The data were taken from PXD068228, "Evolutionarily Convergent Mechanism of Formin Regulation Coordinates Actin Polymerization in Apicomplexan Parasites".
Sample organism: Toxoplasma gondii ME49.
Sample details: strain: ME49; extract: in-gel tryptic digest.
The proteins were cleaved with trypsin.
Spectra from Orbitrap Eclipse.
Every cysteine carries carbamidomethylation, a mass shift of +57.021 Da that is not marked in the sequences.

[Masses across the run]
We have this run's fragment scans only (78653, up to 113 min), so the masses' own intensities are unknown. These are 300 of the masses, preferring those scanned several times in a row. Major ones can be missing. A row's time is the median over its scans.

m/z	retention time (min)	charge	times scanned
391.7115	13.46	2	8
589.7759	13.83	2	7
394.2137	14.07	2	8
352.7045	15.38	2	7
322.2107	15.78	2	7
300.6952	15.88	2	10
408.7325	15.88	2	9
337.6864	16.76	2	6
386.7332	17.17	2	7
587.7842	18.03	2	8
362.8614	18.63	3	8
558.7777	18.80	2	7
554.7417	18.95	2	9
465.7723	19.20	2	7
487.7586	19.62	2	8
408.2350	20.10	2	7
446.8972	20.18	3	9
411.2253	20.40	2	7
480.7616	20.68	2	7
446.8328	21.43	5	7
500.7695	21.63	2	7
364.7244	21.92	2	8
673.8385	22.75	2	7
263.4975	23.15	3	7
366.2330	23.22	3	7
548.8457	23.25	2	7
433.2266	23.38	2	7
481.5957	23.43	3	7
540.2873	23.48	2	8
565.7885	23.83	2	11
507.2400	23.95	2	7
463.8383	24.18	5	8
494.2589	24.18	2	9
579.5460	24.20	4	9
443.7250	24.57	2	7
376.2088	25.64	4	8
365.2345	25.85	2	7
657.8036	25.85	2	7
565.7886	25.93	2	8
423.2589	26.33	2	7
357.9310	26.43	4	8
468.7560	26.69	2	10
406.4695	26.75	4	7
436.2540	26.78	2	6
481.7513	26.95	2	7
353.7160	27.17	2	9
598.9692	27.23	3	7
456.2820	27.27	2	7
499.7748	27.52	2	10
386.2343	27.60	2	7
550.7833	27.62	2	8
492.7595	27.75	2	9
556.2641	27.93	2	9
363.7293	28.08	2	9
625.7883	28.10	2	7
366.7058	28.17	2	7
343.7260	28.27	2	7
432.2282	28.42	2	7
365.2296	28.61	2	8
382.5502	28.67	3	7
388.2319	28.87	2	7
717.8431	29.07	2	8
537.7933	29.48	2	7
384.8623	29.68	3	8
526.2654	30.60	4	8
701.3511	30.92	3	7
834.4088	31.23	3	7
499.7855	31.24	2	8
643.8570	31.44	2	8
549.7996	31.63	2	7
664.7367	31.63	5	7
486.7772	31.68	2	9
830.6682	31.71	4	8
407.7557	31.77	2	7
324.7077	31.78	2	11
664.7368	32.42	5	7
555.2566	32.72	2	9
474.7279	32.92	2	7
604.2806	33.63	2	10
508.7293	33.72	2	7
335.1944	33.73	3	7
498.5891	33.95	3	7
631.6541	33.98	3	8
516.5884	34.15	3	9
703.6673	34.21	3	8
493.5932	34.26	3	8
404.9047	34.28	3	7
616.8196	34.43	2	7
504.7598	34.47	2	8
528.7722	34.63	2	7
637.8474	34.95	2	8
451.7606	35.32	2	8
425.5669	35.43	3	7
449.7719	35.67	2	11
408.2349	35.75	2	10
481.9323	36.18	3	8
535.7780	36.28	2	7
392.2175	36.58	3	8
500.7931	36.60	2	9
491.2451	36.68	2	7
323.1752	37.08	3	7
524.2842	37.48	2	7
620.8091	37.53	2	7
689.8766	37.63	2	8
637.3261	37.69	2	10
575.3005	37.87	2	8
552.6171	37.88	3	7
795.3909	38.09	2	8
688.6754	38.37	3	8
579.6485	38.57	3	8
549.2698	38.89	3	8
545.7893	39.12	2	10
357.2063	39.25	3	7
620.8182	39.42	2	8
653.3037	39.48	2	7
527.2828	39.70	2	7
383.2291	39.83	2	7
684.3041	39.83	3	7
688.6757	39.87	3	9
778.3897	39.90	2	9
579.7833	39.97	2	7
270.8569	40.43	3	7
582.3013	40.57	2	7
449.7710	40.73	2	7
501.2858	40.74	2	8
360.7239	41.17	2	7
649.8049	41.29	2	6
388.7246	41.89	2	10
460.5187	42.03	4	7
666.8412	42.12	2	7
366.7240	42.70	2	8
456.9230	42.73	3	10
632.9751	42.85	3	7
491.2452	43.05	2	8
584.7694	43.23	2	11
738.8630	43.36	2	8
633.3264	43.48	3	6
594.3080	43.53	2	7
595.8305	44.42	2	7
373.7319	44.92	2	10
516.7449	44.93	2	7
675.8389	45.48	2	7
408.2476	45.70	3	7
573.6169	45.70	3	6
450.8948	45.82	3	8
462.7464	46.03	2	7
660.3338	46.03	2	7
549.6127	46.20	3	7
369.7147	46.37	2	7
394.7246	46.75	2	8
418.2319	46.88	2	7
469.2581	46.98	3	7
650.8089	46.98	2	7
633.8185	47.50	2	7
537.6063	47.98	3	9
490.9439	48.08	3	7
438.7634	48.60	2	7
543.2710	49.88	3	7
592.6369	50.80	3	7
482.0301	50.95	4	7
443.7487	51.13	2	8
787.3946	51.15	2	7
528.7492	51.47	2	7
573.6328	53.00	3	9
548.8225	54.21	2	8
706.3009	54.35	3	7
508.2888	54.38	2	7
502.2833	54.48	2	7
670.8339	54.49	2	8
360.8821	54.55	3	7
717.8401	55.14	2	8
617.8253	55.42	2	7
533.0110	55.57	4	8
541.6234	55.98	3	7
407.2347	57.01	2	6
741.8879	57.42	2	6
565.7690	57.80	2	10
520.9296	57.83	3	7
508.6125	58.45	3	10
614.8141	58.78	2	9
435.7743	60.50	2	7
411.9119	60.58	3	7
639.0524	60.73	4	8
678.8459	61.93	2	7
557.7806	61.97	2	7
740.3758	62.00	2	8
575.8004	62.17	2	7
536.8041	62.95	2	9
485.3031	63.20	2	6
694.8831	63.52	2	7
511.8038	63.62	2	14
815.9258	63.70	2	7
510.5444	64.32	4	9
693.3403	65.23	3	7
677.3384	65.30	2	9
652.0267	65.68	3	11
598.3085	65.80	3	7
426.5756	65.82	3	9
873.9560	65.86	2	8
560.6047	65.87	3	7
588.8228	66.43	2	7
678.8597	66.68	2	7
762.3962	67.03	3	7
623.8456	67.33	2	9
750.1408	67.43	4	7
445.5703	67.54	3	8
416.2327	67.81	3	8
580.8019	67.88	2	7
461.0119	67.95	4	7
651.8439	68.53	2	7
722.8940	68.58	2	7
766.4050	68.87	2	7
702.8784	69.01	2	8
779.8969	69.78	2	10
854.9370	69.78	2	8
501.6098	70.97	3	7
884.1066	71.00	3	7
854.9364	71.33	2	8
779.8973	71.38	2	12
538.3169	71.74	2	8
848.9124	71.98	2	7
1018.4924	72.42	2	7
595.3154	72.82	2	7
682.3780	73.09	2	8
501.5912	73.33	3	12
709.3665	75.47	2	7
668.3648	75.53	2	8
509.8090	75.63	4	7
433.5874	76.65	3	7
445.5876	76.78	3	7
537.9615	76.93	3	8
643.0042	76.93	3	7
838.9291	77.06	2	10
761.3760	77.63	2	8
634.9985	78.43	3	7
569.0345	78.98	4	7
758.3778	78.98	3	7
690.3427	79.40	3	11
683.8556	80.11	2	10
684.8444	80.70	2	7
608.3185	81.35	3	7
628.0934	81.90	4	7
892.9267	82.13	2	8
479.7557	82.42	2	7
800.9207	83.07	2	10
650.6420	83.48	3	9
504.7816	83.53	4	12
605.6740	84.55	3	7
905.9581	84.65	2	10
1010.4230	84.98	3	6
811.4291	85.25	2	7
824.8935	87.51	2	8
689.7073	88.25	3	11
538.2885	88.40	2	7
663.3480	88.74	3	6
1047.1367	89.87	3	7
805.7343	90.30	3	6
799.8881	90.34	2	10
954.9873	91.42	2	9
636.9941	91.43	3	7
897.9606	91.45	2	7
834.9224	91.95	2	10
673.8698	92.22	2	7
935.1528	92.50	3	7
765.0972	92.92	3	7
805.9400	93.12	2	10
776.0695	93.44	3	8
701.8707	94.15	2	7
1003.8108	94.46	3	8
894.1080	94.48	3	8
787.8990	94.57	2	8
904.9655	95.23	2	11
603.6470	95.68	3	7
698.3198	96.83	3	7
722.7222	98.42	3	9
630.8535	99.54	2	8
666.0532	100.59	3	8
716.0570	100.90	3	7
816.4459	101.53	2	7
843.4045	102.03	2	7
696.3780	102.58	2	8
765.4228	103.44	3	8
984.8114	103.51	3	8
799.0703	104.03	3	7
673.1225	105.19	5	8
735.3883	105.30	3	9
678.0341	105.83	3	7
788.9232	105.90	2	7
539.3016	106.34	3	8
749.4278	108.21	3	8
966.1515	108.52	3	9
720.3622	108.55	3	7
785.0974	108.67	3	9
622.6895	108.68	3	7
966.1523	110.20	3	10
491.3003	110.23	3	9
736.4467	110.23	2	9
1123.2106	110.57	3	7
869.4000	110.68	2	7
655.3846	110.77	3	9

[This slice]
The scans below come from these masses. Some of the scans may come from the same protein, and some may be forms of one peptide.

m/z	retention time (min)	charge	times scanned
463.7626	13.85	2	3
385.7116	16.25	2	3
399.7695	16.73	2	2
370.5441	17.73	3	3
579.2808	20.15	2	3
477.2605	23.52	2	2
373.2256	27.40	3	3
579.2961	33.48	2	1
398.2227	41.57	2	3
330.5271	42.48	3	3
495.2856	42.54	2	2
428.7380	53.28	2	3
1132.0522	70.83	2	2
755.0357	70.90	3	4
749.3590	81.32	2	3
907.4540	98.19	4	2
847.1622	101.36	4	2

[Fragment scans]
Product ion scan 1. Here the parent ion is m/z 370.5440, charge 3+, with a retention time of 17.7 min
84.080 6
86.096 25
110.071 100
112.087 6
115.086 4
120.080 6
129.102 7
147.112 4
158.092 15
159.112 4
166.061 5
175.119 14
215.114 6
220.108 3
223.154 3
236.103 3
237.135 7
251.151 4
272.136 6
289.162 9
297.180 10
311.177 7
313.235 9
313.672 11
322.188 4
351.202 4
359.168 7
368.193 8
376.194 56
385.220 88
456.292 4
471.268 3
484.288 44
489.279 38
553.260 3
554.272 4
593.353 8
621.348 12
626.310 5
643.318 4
Ions assigned:
110.071: immonium H
385.220: b3
376.194: y4
484.288: b4
489.279: y5
86.096: immonium L/I
158.092: y1-NH3
175.119: y1
621.348: b5
313.672: y6 2+
289.162: y3
593.353: a5
368.193: b3-NH3
311.177: b5 2+
237.135: int(VH)
359.168: y4-NH3
272.136: y3-NH3
112.087: immonium R-NH3
215.114: y2-NH3
456.292: a4
251.151: int(HL)
223.154: int(HL-CO)
471.268: y5-H2O
What it could be: {"RLDVHLSGGR": "99%"}

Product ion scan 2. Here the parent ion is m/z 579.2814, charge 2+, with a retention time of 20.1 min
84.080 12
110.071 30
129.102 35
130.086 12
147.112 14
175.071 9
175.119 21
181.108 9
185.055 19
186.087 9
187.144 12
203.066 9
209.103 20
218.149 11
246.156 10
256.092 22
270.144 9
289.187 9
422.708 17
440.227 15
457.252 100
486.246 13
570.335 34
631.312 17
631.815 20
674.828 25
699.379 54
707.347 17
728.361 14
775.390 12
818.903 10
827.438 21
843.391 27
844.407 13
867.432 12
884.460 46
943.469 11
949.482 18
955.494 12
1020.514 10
Ions assigned:
457.252: y4
699.379: y6
884.460: y8
570.335: y5
256.092: b3-H2O
175.119: y1
827.438: y7
185.055: b2-H2O
440.227: y4-NH3
955.494: y9
867.432: y8-NH3
246.156: y2
186.087: int(GQ)
203.066: b2
175.071: a2
What it could be: {"DSAGQEIPNAR": "99%"}

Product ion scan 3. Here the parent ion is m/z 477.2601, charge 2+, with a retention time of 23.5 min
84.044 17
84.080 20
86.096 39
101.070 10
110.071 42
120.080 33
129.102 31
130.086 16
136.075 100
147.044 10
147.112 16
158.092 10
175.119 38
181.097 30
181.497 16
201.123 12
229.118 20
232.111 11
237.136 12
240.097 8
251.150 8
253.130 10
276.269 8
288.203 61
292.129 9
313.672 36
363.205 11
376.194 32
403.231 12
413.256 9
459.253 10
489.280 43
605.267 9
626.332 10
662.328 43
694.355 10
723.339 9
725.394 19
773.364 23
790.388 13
Against scan 1, the neutral mass is about 156.10 Da lighter. Recurring here: that scan's y1, y4, y5 and y6 2+. Shifted by that mass: that scan's b3 to 229.118 (b2 here).
Ions assigned:
489.280: y5
110.071: immonium H
86.096: immonium L/I
175.119: y1
313.672: y6 2+
376.194: y4
229.118: b2
201.123: a2
363.205: y7 2+
158.092: y1-NH3
626.332: y6
What it could be: {"LDVHLSGGR": "99%"}

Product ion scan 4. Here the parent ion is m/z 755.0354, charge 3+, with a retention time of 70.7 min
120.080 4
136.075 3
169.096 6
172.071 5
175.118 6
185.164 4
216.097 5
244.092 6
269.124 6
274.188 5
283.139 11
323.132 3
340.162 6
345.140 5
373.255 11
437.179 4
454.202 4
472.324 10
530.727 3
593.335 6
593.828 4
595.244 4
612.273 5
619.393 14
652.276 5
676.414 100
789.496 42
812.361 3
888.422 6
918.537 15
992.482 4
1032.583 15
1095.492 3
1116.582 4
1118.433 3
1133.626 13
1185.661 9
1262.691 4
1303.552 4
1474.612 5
Ions assigned:
676.414: y6
789.496: y7
1032.583: y9
918.537: y8
619.393: y5
1133.626: y10
283.139: int(NPA)
373.255: y3
472.324: y4
340.162: b4
244.092: int(NE)
175.118: y1
169.096: int(PA)
269.124: b3
172.071: b2
216.097: int(TN)
274.188: y2
612.273: b7
345.140: int(ETN)
1474.612: b16
595.244: b7-NH3
120.080: immonium F
437.179: b5-NH3
454.202: b5
323.132: b4-NH3
What it could be: {"GNPANSASSGGTETNEIGFVVVR": "99%"}

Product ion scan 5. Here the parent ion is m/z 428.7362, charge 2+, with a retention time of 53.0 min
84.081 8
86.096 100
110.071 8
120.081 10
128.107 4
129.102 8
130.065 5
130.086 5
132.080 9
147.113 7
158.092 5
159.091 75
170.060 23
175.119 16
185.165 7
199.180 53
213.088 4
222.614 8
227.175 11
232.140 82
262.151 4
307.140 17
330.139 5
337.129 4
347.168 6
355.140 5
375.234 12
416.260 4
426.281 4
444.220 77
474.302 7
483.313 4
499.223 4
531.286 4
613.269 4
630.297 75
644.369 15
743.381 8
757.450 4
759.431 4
Ions assigned:
86.096: immonium L/I
232.140: y2
444.220: y4
159.091: immonium W
630.297: y5
199.180: a2
307.140: y5-NH3 2+
175.119: y1
227.175: b2
743.381: y6
222.614: y4 2+
347.168: y3
330.139: y3-NH3
158.092: y1-NH3
613.269: y5-NH3
213.088: int(PD)
What it could be: {"LIWPDGR": "99%"}

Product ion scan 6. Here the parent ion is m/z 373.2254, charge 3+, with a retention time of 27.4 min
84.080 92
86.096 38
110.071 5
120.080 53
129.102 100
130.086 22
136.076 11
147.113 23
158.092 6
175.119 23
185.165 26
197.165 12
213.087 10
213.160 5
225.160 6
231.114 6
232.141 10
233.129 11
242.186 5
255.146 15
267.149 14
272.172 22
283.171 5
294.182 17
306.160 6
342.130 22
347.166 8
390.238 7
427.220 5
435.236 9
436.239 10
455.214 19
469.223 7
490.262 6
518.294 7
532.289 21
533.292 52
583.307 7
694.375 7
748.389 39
Ions assigned:
129.102: y1-H2O
84.080: immonium K-NH3
120.080: immonium F
748.389: y6
86.096: immonium L/I
147.113: y1
130.086: y1-NH3
342.130: int(PDE)
455.214: int(PDEL)
294.182: y2
390.238: y3-NH3
694.375: b6-NH3
518.294: y4-H2O
225.160: b2-NH3
242.186: b2
283.171: b5-NH3 2+
What it could be: {"KIKPDELFK": "99%"}

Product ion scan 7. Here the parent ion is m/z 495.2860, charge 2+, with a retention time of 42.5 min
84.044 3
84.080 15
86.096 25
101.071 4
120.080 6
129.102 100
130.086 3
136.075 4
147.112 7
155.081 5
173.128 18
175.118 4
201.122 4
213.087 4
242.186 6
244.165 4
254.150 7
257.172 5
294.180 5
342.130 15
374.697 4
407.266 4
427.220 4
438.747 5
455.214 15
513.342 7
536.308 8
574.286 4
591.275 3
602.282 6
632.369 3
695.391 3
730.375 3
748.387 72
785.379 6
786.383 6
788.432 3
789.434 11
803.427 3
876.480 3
Relative to scan 6, this peptide measures about 128.10 Da lighter. The peaks in common include scan 6's y1, y2 and y6.
Ions assigned:
129.102: y1-H2O
748.387: y6
86.096: immonium L/I
455.214: int(PDEL)
342.130: int(PDE)
84.080: immonium K-NH3
536.308: y4
147.112: y1
602.282: int(PDELF)
120.080: immonium F
242.186: b2
294.180: y2
438.747: y7 2+
374.697: y6 2+
407.266: y3
130.086: y1-NH3
84.044: immonium E-H2O
730.375: y6-H2O
876.480: y7
What it could be: {"IKPDELFK": "99%"}

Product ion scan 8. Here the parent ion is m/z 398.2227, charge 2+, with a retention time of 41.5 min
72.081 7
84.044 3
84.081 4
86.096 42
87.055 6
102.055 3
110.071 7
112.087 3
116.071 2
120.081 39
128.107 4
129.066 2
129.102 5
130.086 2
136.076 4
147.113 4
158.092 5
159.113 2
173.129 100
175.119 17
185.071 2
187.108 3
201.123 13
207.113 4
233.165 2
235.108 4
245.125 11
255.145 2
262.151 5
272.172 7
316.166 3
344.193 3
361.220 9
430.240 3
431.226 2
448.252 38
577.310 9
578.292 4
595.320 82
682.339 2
Ions assigned:
173.129: a2
595.320: y5
86.096: immonium L/I
120.081: immonium F
448.252: y4
175.119: y1
201.123: b2
245.125: y2-NH3
577.310: y5-H2O
361.220: y3
72.081: immonium V
158.092: y1-NH3
262.151: y2
207.113: int(FS-CO)
235.108: int(FS)
578.292: y5-NH3
344.193: y3-NH3
430.240: y4-H2O
187.108: int(SV)
112.087: immonium R-NH3
159.113: int(SV-CO)
431.226: y4-NH3
What it could be: {"SLFSVSR": "99%"}

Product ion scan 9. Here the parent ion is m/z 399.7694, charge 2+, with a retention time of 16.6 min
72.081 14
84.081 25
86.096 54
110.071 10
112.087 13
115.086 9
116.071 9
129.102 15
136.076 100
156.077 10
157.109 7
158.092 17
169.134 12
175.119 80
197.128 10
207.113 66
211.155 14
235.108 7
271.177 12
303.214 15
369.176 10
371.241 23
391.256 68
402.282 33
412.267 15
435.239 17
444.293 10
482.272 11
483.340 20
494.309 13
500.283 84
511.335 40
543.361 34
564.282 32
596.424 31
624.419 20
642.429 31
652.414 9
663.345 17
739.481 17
Ions assigned:
175.119: y1
391.256: precursor-NH3 2+
86.096: immonium L/I
511.335: b5
543.361: y5
596.424: a6
642.429: y6
483.340: a5
624.419: b6
158.092: y1-NH3
412.267: b4
72.081: immonium V
494.309: b5-NH3
112.087: immonium R-NH3
271.177: y2-NH3
444.293: y4
157.109: y1-H2O
What it could be: {"RVVGVLR": "99%"}

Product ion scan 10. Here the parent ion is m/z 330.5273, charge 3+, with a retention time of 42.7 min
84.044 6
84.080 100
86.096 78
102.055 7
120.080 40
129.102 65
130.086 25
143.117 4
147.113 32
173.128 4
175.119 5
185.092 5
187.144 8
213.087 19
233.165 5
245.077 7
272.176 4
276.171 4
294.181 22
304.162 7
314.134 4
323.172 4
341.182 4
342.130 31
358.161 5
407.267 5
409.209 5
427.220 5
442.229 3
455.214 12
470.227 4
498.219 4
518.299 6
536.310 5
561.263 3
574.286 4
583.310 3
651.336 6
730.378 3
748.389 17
Same neutral mass as scan 7, at another charge and at about the same time. The peaks in common include that scan's y1, y2, y3, y4 and y6.
Ions assigned:
84.080: immonium K-NH3
86.096: immonium L/I
129.102: y1-H2O
120.080: immonium F
147.113: y1
342.130: int(PDE)
130.086: y1-NH3
294.181: y2
213.087: int(PD)
748.389: y6
455.214: int(PDEL)
245.077: int(DE)
102.055: immonium E
518.299: y4-H2O
84.044: immonium E-H2O
651.336: y5
358.161: int(DEL)
407.267: y3
536.310: y4
185.092: int(PD-CO)
276.171: y2-H2O
341.182: int(KPD)
470.227: int(KPDE)
583.310: b5
730.378: y6-H2O
What it could be: {"IKPDELFK": "99%"}

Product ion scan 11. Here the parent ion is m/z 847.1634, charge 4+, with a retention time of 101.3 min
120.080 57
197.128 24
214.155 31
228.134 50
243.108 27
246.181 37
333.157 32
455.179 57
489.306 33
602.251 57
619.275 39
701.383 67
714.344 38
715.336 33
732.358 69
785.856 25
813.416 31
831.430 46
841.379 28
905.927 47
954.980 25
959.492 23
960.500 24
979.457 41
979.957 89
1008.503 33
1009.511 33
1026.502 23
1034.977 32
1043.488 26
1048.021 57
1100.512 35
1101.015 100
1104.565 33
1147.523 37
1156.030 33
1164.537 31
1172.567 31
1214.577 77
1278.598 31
Ions assigned:
979.957: y16 2+ isotope
732.358: b6
701.383: y6
120.080: immonium F
455.179: b4-NH3
602.251: b5-NH3
228.134: int(VQ)
905.927: y15 2+
831.430: b7
979.457: y16 2+
619.275: b5
714.344: b6-H2O
246.181: y2
1100.512: y18 2+
1156.030: y19-NH3 2+
489.306: y4
1009.511: y9 isotope
715.336: b6-NH3
1008.503: y9
1034.977: y17-NH3 2+
1164.537: y19 2+
813.416: b7-H2O
214.155: a2
243.108: int(QN)
1043.488: y17 2+
960.500: b8 isotope
959.492: b8
What it could be: {"QLDDFLVQVQNQFLQTCHYSGYPDKDVK": "90%"}

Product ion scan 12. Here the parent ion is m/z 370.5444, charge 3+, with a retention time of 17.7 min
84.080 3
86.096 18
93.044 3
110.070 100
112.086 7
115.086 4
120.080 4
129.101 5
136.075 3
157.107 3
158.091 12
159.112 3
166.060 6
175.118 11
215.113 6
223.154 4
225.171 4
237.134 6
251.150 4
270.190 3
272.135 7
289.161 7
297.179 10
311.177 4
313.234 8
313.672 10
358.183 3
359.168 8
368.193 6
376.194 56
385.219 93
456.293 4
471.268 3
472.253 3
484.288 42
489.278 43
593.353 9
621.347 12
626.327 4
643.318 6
Same precursor as scan 1 and at about the same time. Shared peaks include that scan's b4, b5, b5 2+, y1, y3, y4, y5 and y6 2+.
Ions assigned:
110.070: immonium H
385.219: b3
376.194: y4
489.278: y5
484.288: b4
86.096: immonium L/I
621.347: b5
158.091: y1-NH3
175.118: y1
313.672: y6 2+
593.353: a5
359.168: y4-NH3
112.086: immonium R-NH3
272.135: y3-NH3
289.161: y3
237.134: int(VH)
368.193: b3-NH3
215.113: y2-NH3
456.293: a4
311.177: b5 2+
223.154: int(HL-CO)
251.150: int(HL)
472.253: y5-NH3
157.107: y1-H2O
471.268: y5-H2O
270.190: b2
358.183: y4-H2O
What it could be: {"RLDVHLSGGR": "99%"}

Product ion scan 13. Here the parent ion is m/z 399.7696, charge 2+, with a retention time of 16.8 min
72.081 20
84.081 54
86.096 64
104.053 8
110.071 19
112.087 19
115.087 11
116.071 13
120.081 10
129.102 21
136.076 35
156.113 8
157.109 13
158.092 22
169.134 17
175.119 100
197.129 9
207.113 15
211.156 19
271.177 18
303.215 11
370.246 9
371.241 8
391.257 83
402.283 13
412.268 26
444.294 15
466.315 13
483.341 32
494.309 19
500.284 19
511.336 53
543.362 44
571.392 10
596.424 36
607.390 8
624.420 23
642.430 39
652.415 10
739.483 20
The same precursor as scan 9 and at about the same time. The peaks in common include scan 9's b4, b5, b6, y1, y4, y5 and y6.
Ions assigned:
175.119: y1
391.257: precursor-NH3 2+
86.096: immonium L/I
511.336: b5
543.362: y5
642.430: y6
596.424: a6
483.341: a5
412.268: b4
624.420: b6
158.092: y1-NH3
72.081: immonium V
112.087: immonium R-NH3
494.309: b5-NH3
271.177: y2-NH3
444.294: y4
157.109: y1-H2O
370.246: y3-NH3
607.390: b6-NH3
What it could be: {"RVVGVLR": "99%"}

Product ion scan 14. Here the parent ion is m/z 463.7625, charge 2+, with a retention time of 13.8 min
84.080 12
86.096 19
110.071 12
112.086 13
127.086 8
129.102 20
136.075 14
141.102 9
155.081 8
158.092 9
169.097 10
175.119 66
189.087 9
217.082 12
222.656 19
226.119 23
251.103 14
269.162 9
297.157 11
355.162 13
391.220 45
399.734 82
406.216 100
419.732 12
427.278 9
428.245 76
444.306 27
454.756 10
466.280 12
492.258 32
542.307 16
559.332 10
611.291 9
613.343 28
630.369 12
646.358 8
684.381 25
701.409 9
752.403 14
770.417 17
Ions assigned:
399.734: y7 2+
428.245: y8 2+
175.119: y1
391.220: y7-NH3 2+
613.343: y5-NH3
444.306: y3
684.381: y6-NH3
226.119: b3
86.096: immonium L/I
542.307: y4-NH3
752.403: b8
355.162: int(PAAD)
112.086: immonium R-NH3
419.732: y8-NH3 2+
630.369: y5
297.157: b4
559.332: y4
169.097: int(PA)
454.756: precursor-H2O 2+
427.278: y3-NH3
141.102: int(PA-CO)
269.162: a4
701.409: y6
158.092: y1-NH3
127.086: int(GP-CO)
155.081: int(GP)
What it could be: {"AGPAADLRR": "99%"}

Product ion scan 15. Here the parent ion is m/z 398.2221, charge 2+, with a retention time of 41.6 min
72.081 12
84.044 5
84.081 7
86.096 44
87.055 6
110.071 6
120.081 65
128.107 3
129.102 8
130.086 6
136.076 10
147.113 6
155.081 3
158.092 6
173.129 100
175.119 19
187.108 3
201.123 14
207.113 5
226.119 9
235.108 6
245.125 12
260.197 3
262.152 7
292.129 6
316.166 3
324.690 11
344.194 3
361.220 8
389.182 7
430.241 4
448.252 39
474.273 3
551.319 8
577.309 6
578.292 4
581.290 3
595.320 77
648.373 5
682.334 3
Same precursor as scan 8 and at about the same time. The peaks in common include that scan's b2, y1, y2, y3, y4 and y5.
Ions assigned:
173.129: a2
595.320: y5
120.081: immonium F
86.096: immonium L/I
448.252: y4
175.119: y1
201.123: b2
245.125: y2-NH3
72.081: immonium V
361.220: y3
262.152: y2
235.108: int(FS)
577.309: y5-H2O
158.092: y1-NH3
207.113: int(FS-CO)
578.292: y5-NH3
430.241: y4-H2O
344.194: y3-NH3
187.108: int(SV)
What it could be: {"SLFSVSR": "99%"}

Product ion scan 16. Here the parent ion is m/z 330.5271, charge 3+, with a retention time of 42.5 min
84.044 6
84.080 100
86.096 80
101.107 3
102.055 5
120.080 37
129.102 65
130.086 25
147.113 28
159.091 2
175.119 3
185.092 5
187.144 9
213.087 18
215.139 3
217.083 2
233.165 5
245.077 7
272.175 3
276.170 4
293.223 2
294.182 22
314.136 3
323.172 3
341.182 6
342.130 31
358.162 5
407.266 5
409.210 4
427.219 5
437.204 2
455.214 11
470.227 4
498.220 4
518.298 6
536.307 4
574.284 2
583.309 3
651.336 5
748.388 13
Same precursor as scan 10 and at about the same time. Shared peaks include scan 10's b5, y1, y2, y3, y4, y5 and y6.
Ions assigned:
84.080: immonium K-NH3
86.096: immonium L/I
129.102: y1-H2O
120.080: immonium F
342.130: int(PDE)
147.113: y1
130.086: y1-NH3
294.182: y2
213.087: int(PD)
748.388: y6
455.214: int(PDEL)
245.077: int(DE)
341.182: int(KPD)
84.044: immonium E-H2O
518.298: y4-H2O
358.162: int(DEL)
185.092: int(PD-CO)
102.055: immonium E
651.336: y5
407.266: y3
470.227: int(KPDE)
276.170: y2-H2O
536.307: y4
101.107: immonium K
583.309: b5
217.083: int(DE-CO)
What it could be: {"IKPDELFK": "99%"}

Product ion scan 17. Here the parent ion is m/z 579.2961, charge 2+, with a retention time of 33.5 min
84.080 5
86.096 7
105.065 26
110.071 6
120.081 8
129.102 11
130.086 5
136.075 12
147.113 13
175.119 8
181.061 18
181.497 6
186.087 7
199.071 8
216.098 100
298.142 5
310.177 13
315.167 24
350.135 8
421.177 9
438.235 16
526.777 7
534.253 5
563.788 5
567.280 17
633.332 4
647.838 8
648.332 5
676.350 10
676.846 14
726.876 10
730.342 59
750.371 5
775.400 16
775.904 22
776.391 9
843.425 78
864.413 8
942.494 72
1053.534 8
Ions assigned:
216.098: b2
843.425: y7
942.494: y8
730.342: y6
315.167: b3
567.280: y5
438.235: y4
310.177: y2
147.113: y1
136.075: immonium Y
129.102: y1-H2O
199.071: b2-NH3
1053.534: y9-NH3
350.135: int(YEG)
526.777: y9-H2O 2+
86.096: immonium L/I
298.142: b3-NH3
130.086: y1-NH3
84.080: immonium K-NH3
What it could be: {"SQVIYEGAYK": "99%"}

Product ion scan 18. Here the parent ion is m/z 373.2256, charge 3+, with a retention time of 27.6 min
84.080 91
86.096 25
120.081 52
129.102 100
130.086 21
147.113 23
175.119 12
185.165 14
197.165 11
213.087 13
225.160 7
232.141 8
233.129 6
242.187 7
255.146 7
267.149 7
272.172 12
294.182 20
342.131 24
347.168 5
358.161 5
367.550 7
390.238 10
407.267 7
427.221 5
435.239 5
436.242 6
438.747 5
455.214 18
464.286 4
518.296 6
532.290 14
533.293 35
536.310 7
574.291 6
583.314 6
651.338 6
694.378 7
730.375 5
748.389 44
The same precursor as scan 6 and at about the same time. Shared peaks include scan 6's b2, y1, y2 and y6.
Ions assigned:
129.102: y1-H2O
84.080: immonium K-NH3
120.081: immonium F
748.389: y6
86.096: immonium L/I
342.131: int(PDE)
147.113: y1
130.086: y1-NH3
294.182: y2
455.214: int(PDEL)
390.238: y3-NH3
536.310: y4
367.550: precursor-NH3 3+
407.267: y3
694.378: b6-NH3
242.187: b2
225.160: b2-NH3
518.296: y4-H2O
651.338: y5
730.375: y6-H2O
358.161: int(DEL)
438.747: y7 2+
What it could be: {"KIKPDELFK": "99%"}

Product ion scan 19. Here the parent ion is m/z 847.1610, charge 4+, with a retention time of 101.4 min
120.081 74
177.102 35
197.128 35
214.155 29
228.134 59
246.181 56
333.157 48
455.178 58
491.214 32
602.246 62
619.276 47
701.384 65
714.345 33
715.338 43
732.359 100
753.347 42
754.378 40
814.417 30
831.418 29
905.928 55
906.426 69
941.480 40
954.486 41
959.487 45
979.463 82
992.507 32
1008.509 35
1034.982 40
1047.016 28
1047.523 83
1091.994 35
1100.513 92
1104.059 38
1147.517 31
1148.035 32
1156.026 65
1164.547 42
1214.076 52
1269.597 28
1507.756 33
The same precursor as scan 11 and at about the same time. Recurring here: that scan's b8, y2, y6, y9, y15 2+, y16 2+, y18 2+ and y19 2+.
Ions assigned:
732.359: b6
1100.513: y18 2+
979.463: y16 2+
120.081: immonium F
906.426: y15 2+ isotope
701.384: y6
1156.026: y19-NH3 2+
602.246: b5-NH3
228.134: int(VQ)
455.178: b4-NH3
246.181: y2
905.928: y15 2+
1214.076: y20 2+
619.276: b5
959.487: b8
715.338: b6-NH3
1164.547: y19 2+
941.480: b8-H2O
1034.982: y17-NH3 2+
1091.994: y18-NH3 2+
1008.509: y9
714.345: b6-H2O
491.214: int(LDDF)
831.418: b7
214.155: a2
1269.597: y21-NH3 2+
What it could be: {"QLDDFLVQVQNQFLQTCHYSGYPDKDVK": "90%"}

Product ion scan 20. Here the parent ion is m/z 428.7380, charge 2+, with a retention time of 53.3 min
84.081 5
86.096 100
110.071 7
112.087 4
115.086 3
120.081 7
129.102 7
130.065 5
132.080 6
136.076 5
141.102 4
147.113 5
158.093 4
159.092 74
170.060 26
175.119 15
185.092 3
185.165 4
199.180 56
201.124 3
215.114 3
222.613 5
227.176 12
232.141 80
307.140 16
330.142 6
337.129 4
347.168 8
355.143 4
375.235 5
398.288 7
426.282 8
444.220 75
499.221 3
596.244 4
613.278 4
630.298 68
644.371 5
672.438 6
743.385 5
The same precursor as scan 5 and at about the same time. The peaks in common include that scan's b2, y1, y2, y3, y4, y4 2+, y5 and y6.
Ions assigned:
86.096: immonium L/I
232.141: y2
444.220: y4
159.092: immonium W
630.298: y5
199.180: a2
307.140: y5-NH3 2+
175.119: y1
227.176: b2
347.168: y3
330.142: y3-NH3
222.613: y4 2+
743.385: y6
112.087: immonium R-NH3
613.278: y5-NH3
158.093: y1-NH3
215.114: y2-NH3
What it could be: {"LIWPDGR": "99%"}

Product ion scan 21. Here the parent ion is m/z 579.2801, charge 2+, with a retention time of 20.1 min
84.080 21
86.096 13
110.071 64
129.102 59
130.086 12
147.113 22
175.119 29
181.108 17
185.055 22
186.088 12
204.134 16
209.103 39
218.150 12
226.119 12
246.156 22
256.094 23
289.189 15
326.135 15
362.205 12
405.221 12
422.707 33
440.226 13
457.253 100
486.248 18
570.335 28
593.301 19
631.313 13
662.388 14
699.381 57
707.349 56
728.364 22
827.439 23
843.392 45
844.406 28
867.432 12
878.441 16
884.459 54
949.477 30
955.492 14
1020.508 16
Same precursor as scan 2 and at about the same time. The peaks in common include that scan's y1, y2, y4, y5, y6, y7, y8 and y9.
Ions assigned:
457.253: y4
699.381: y6
884.459: y8
175.119: y1
570.335: y5
256.094: b3-H2O
827.439: y7
246.156: y2
185.055: b2-H2O
955.492: y9
440.226: y4-NH3
86.096: immonium L/I
867.432: y8-NH3
405.221: y7-H2O 2+
What it could be: {"DSAGQEIPNAR": "99%"}

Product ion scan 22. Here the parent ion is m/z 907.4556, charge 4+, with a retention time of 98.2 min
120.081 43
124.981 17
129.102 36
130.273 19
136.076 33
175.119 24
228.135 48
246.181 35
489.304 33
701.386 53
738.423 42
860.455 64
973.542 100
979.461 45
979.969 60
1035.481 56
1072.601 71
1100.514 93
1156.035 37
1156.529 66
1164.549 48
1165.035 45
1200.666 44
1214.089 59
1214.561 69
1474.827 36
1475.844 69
Against scan 11, this peptide measures about 241.17 Da heavier. Recurring here: scan 11's y2, y4, y6, y16 2+, y18 2+ and y19 2+. Moved by the same mass: scan 11's b5 to 860.455 (b7 here), b6 to 973.542 (b8 here), b7 to 1072.601 (b9 here), b8 to 1200.666 (b10 here).
Ions assigned:
973.542: b8
1100.514: y18 2+
1072.601: b9
1156.529: y19-NH3 2+ isotope
860.455: b7
979.969: y16 2+ isotope
1214.089: y20 2+
701.386: y6
228.135: int(VQ)
1164.549: y19 2+
979.461: y16 2+
1200.666: b10
120.081: immonium F
1156.035: y19-NH3 2+
129.102: y1-H2O
246.181: y2
489.304: y4
136.076: immonium Y
What it could be: {"IKQLDDFLVQVQNQFLQTCHYSGYPDKDVK": "90%"}

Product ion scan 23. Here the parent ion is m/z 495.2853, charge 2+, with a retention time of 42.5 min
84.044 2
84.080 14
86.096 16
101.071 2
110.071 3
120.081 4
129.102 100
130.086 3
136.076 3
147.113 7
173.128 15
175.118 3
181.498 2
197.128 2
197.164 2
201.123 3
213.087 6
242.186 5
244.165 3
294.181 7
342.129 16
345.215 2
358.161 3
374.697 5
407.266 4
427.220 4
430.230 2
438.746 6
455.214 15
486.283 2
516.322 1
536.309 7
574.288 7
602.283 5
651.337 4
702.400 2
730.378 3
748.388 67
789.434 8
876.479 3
Same precursor as scan 7 and at about the same time. Shared peaks include scan 7's y1, y2, y3, y4, y6, y6 2+, y7 and y7 2+.
Ions assigned:
129.102: y1-H2O
748.388: y6
342.129: int(PDE)
86.096: immonium L/I
455.214: int(PDEL)
84.080: immonium K-NH3
536.309: y4
147.113: y1
294.181: y2
438.746: y7 2+
602.283: int(PDELF)
374.697: y6 2+
242.186: b2
407.266: y3
120.081: immonium F
651.337: y5
130.086: y1-NH3
730.378: y6-H2O
358.161: int(DEL)
876.479: y7
430.230: y7-NH3 2+
486.283: precursor-H2O 2+
84.044: immonium E-H2O
What it could be: {"IKPDELFK": "99%"}

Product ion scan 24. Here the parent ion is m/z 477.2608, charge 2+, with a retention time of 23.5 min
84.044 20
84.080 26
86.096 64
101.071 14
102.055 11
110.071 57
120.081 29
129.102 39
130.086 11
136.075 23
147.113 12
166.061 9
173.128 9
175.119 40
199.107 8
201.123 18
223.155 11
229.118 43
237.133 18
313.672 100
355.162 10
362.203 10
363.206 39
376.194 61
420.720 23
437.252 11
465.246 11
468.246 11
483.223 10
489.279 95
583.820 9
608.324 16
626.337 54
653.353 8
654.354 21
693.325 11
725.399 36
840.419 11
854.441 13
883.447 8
The same precursor as scan 3 and at about the same time. Recurring here: scan 3's b2, y1, y4, y5, y6, y6 2+ and y7 2+.
Ions assigned:
313.672: y6 2+
489.279: y5
86.096: immonium L/I
376.194: y4
110.071: immonium H
626.337: y6
229.118: b2
175.119: y1
363.206: y7 2+
725.399: y7
420.720: y8 2+
201.123: a2
237.133: int(VH)
608.324: y6-H2O
465.246: b4
437.252: a4
What it could be: {"LDVHLSGGR": "99%"}

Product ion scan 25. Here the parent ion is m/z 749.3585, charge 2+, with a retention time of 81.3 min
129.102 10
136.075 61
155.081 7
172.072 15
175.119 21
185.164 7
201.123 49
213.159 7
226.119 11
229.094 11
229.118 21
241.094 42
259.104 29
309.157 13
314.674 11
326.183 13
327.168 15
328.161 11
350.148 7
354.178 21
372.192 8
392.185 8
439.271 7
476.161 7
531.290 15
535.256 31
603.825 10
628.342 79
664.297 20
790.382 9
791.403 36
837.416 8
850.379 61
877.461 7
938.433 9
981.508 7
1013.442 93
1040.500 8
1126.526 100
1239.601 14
Ions assigned:
1126.526: y8
1013.442: y7
850.379: y6
136.075: immonium Y
201.123: int(SI)
241.094: b3-H2O
535.256: y4
259.104: b3
354.178: b4-H2O
229.118: int(LD)
664.297: y5
172.072: b2
1239.601: y9
129.102: y1-H2O
372.192: b4
476.161: int(WEC)
350.148: int(YW)
What it could be: {"GNSILYWECLDK": "99%"}

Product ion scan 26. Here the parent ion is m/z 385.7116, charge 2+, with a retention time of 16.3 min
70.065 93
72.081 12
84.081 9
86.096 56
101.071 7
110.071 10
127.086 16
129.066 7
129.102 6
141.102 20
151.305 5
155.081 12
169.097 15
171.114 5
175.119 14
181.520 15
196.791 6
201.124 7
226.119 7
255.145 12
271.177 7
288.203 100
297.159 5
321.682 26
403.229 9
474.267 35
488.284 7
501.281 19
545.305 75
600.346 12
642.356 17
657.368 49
Against scan 14, the neutral mass is about 156.10 Da lighter. Recurring here: scan 14's b3, b4 and y1. Shifted by that mass, divided by the ion's charge: that scan's y3 to 288.203 (y2 here), y4 to 403.229 (y3 here), y5 to 474.267 (y4 here), y6 to 545.305 (y5 here), y7 2+ to 321.682 (y6 2+ here).
Ions assigned:
288.203: y2
70.065: immonium P
545.305: y5
86.096: immonium L/I
474.267: y4
321.682: y6 2+
141.102: int(PA-CO)
642.356: y6
127.086: int(GP-CO)
169.097: int(PA)
175.119: y1
155.081: int(GP)
403.229: y3
129.066: b2
226.119: b3
271.177: y2-NH3
101.071: a2
297.159: b4
What it could be: {"AGPAADLR": "99%"}

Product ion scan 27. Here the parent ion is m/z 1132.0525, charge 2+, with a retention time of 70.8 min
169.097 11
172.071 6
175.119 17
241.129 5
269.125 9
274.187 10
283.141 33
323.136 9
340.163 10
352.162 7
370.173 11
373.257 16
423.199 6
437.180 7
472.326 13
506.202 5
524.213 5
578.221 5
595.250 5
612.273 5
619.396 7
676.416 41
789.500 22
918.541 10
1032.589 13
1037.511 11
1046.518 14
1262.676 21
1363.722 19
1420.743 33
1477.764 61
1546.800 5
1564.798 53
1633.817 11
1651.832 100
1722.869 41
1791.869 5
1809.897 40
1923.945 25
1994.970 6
Same neutral mass as scan 4, at another charge and at about the same time. The peaks in common include scan 4's y2, y3, y4, y5, y6, y7, y8 and y9.
Ions assigned:
1651.832: y16
1477.764: y14
1564.798: y15
1722.869: y17
676.416: y6
1809.897: y18
1420.743: y13
283.141: int(NPA)
1923.945: y19
789.500: y7
1262.676: y11
1363.722: y12
175.119: y1
373.257: y3
1046.518: y21 2+
1032.589: y9
472.326: y4
1633.817: y16-H2O
1037.511: y21-H2O 2+
370.173: int(PANS)
169.097: int(PA)
918.541: y8
274.187: y2
340.163: b4
269.125: b3
323.136: b4-NH3
619.396: y5
437.180: b5-NH3
1994.970: y20
172.071: b2
595.250: b7-NH3
1546.800: y15-H2O
524.213: b6-NH3
612.273: b7
241.129: a3
What it could be: {"GNPANSASSGGTETNEIGFVVVR": "99%"}

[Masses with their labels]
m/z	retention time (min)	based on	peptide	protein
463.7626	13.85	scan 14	AGPAADLRR	Small nuclear ribonucleoprotein G (A0A125YU70)
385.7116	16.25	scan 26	AGPAADLR	Small nuclear ribonucleoprotein G (A0A125YU70)
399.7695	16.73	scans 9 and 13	RVVGVLR	Small nuclear ribonucleoprotein G (A0A125YU70)
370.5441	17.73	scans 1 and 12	RLDVHLSGGR	Small nuclear ribonucleoprotein G (A0A125YU70)
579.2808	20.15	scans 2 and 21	DSAGQEIPNAR	MORN repeat-containing protein (S8GJU5)
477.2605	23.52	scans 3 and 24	LDVHLSGGR	Small nuclear ribonucleoprotein G (A0A125YU70)
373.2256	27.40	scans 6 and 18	KIKPDELFK	Formin FRM1 (A0A7J6K581)
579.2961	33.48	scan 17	SQVIYEGAYK	MORN repeat-containing protein (S8GJU5)
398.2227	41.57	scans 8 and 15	SLFSVSR	MORN repeat-containing protein (S8GJU5)
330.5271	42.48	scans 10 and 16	IKPDELFK	Formin FRM1 (A0A7J6K581)
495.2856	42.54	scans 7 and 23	IKPDELFK	Formin FRM1 (A0A7J6K581)
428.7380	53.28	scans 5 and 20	LIWPDGR	MORN repeat-containing protein (S8GJU5)
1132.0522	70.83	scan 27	GNPANSASSGGTETNEIGFVVVR	Small nuclear ribonucleoprotein G (A0A125YU70)
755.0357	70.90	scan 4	GNPANSASSGGTETNEIGFVVVR	Small nuclear ribonucleoprotein G (A0A125YU70)
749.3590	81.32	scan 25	GNSILYWECLDK	Small nuclear ribonucleoprotein G (A0A125YU70)
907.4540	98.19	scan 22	IKQLDDFLVQVQNQFLQTCHYSGYPDKDVK	Formin FRM1 (A0A7J6K581)
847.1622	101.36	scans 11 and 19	QLDDFLVQVQNQFLQTCHYSGYPDKDVK	Formin FRM1 (A0A7J6K581)

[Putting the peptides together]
- Scans 1, 3, 4, 9, 12, 13, 14, 24, 25, 26 and 27: 7 peptides of Small nuclear ribonucleoprotein G (TGME49_314790, A0A125YU70). These scans cover residues 8-16, 21-37 and 55-89 of its 93 residues.
- Scans 2, 5, 8, 15, 17, 20 and 21: 4 peptides of MORN repeat-containing protein (TGME49_297150, S8GJU5). These scans cover residues 51-60, 231-237, 257-267 and 312-318 of its 453 residues.
- Scans 6, 7, 10, 11, 16, 18, 19, 22 and 23: 4 peptides of Formin FRM1 (TGRH88_033580, A0A7J6K581). These scans cover residues 4924-4962 of its 5011 residues.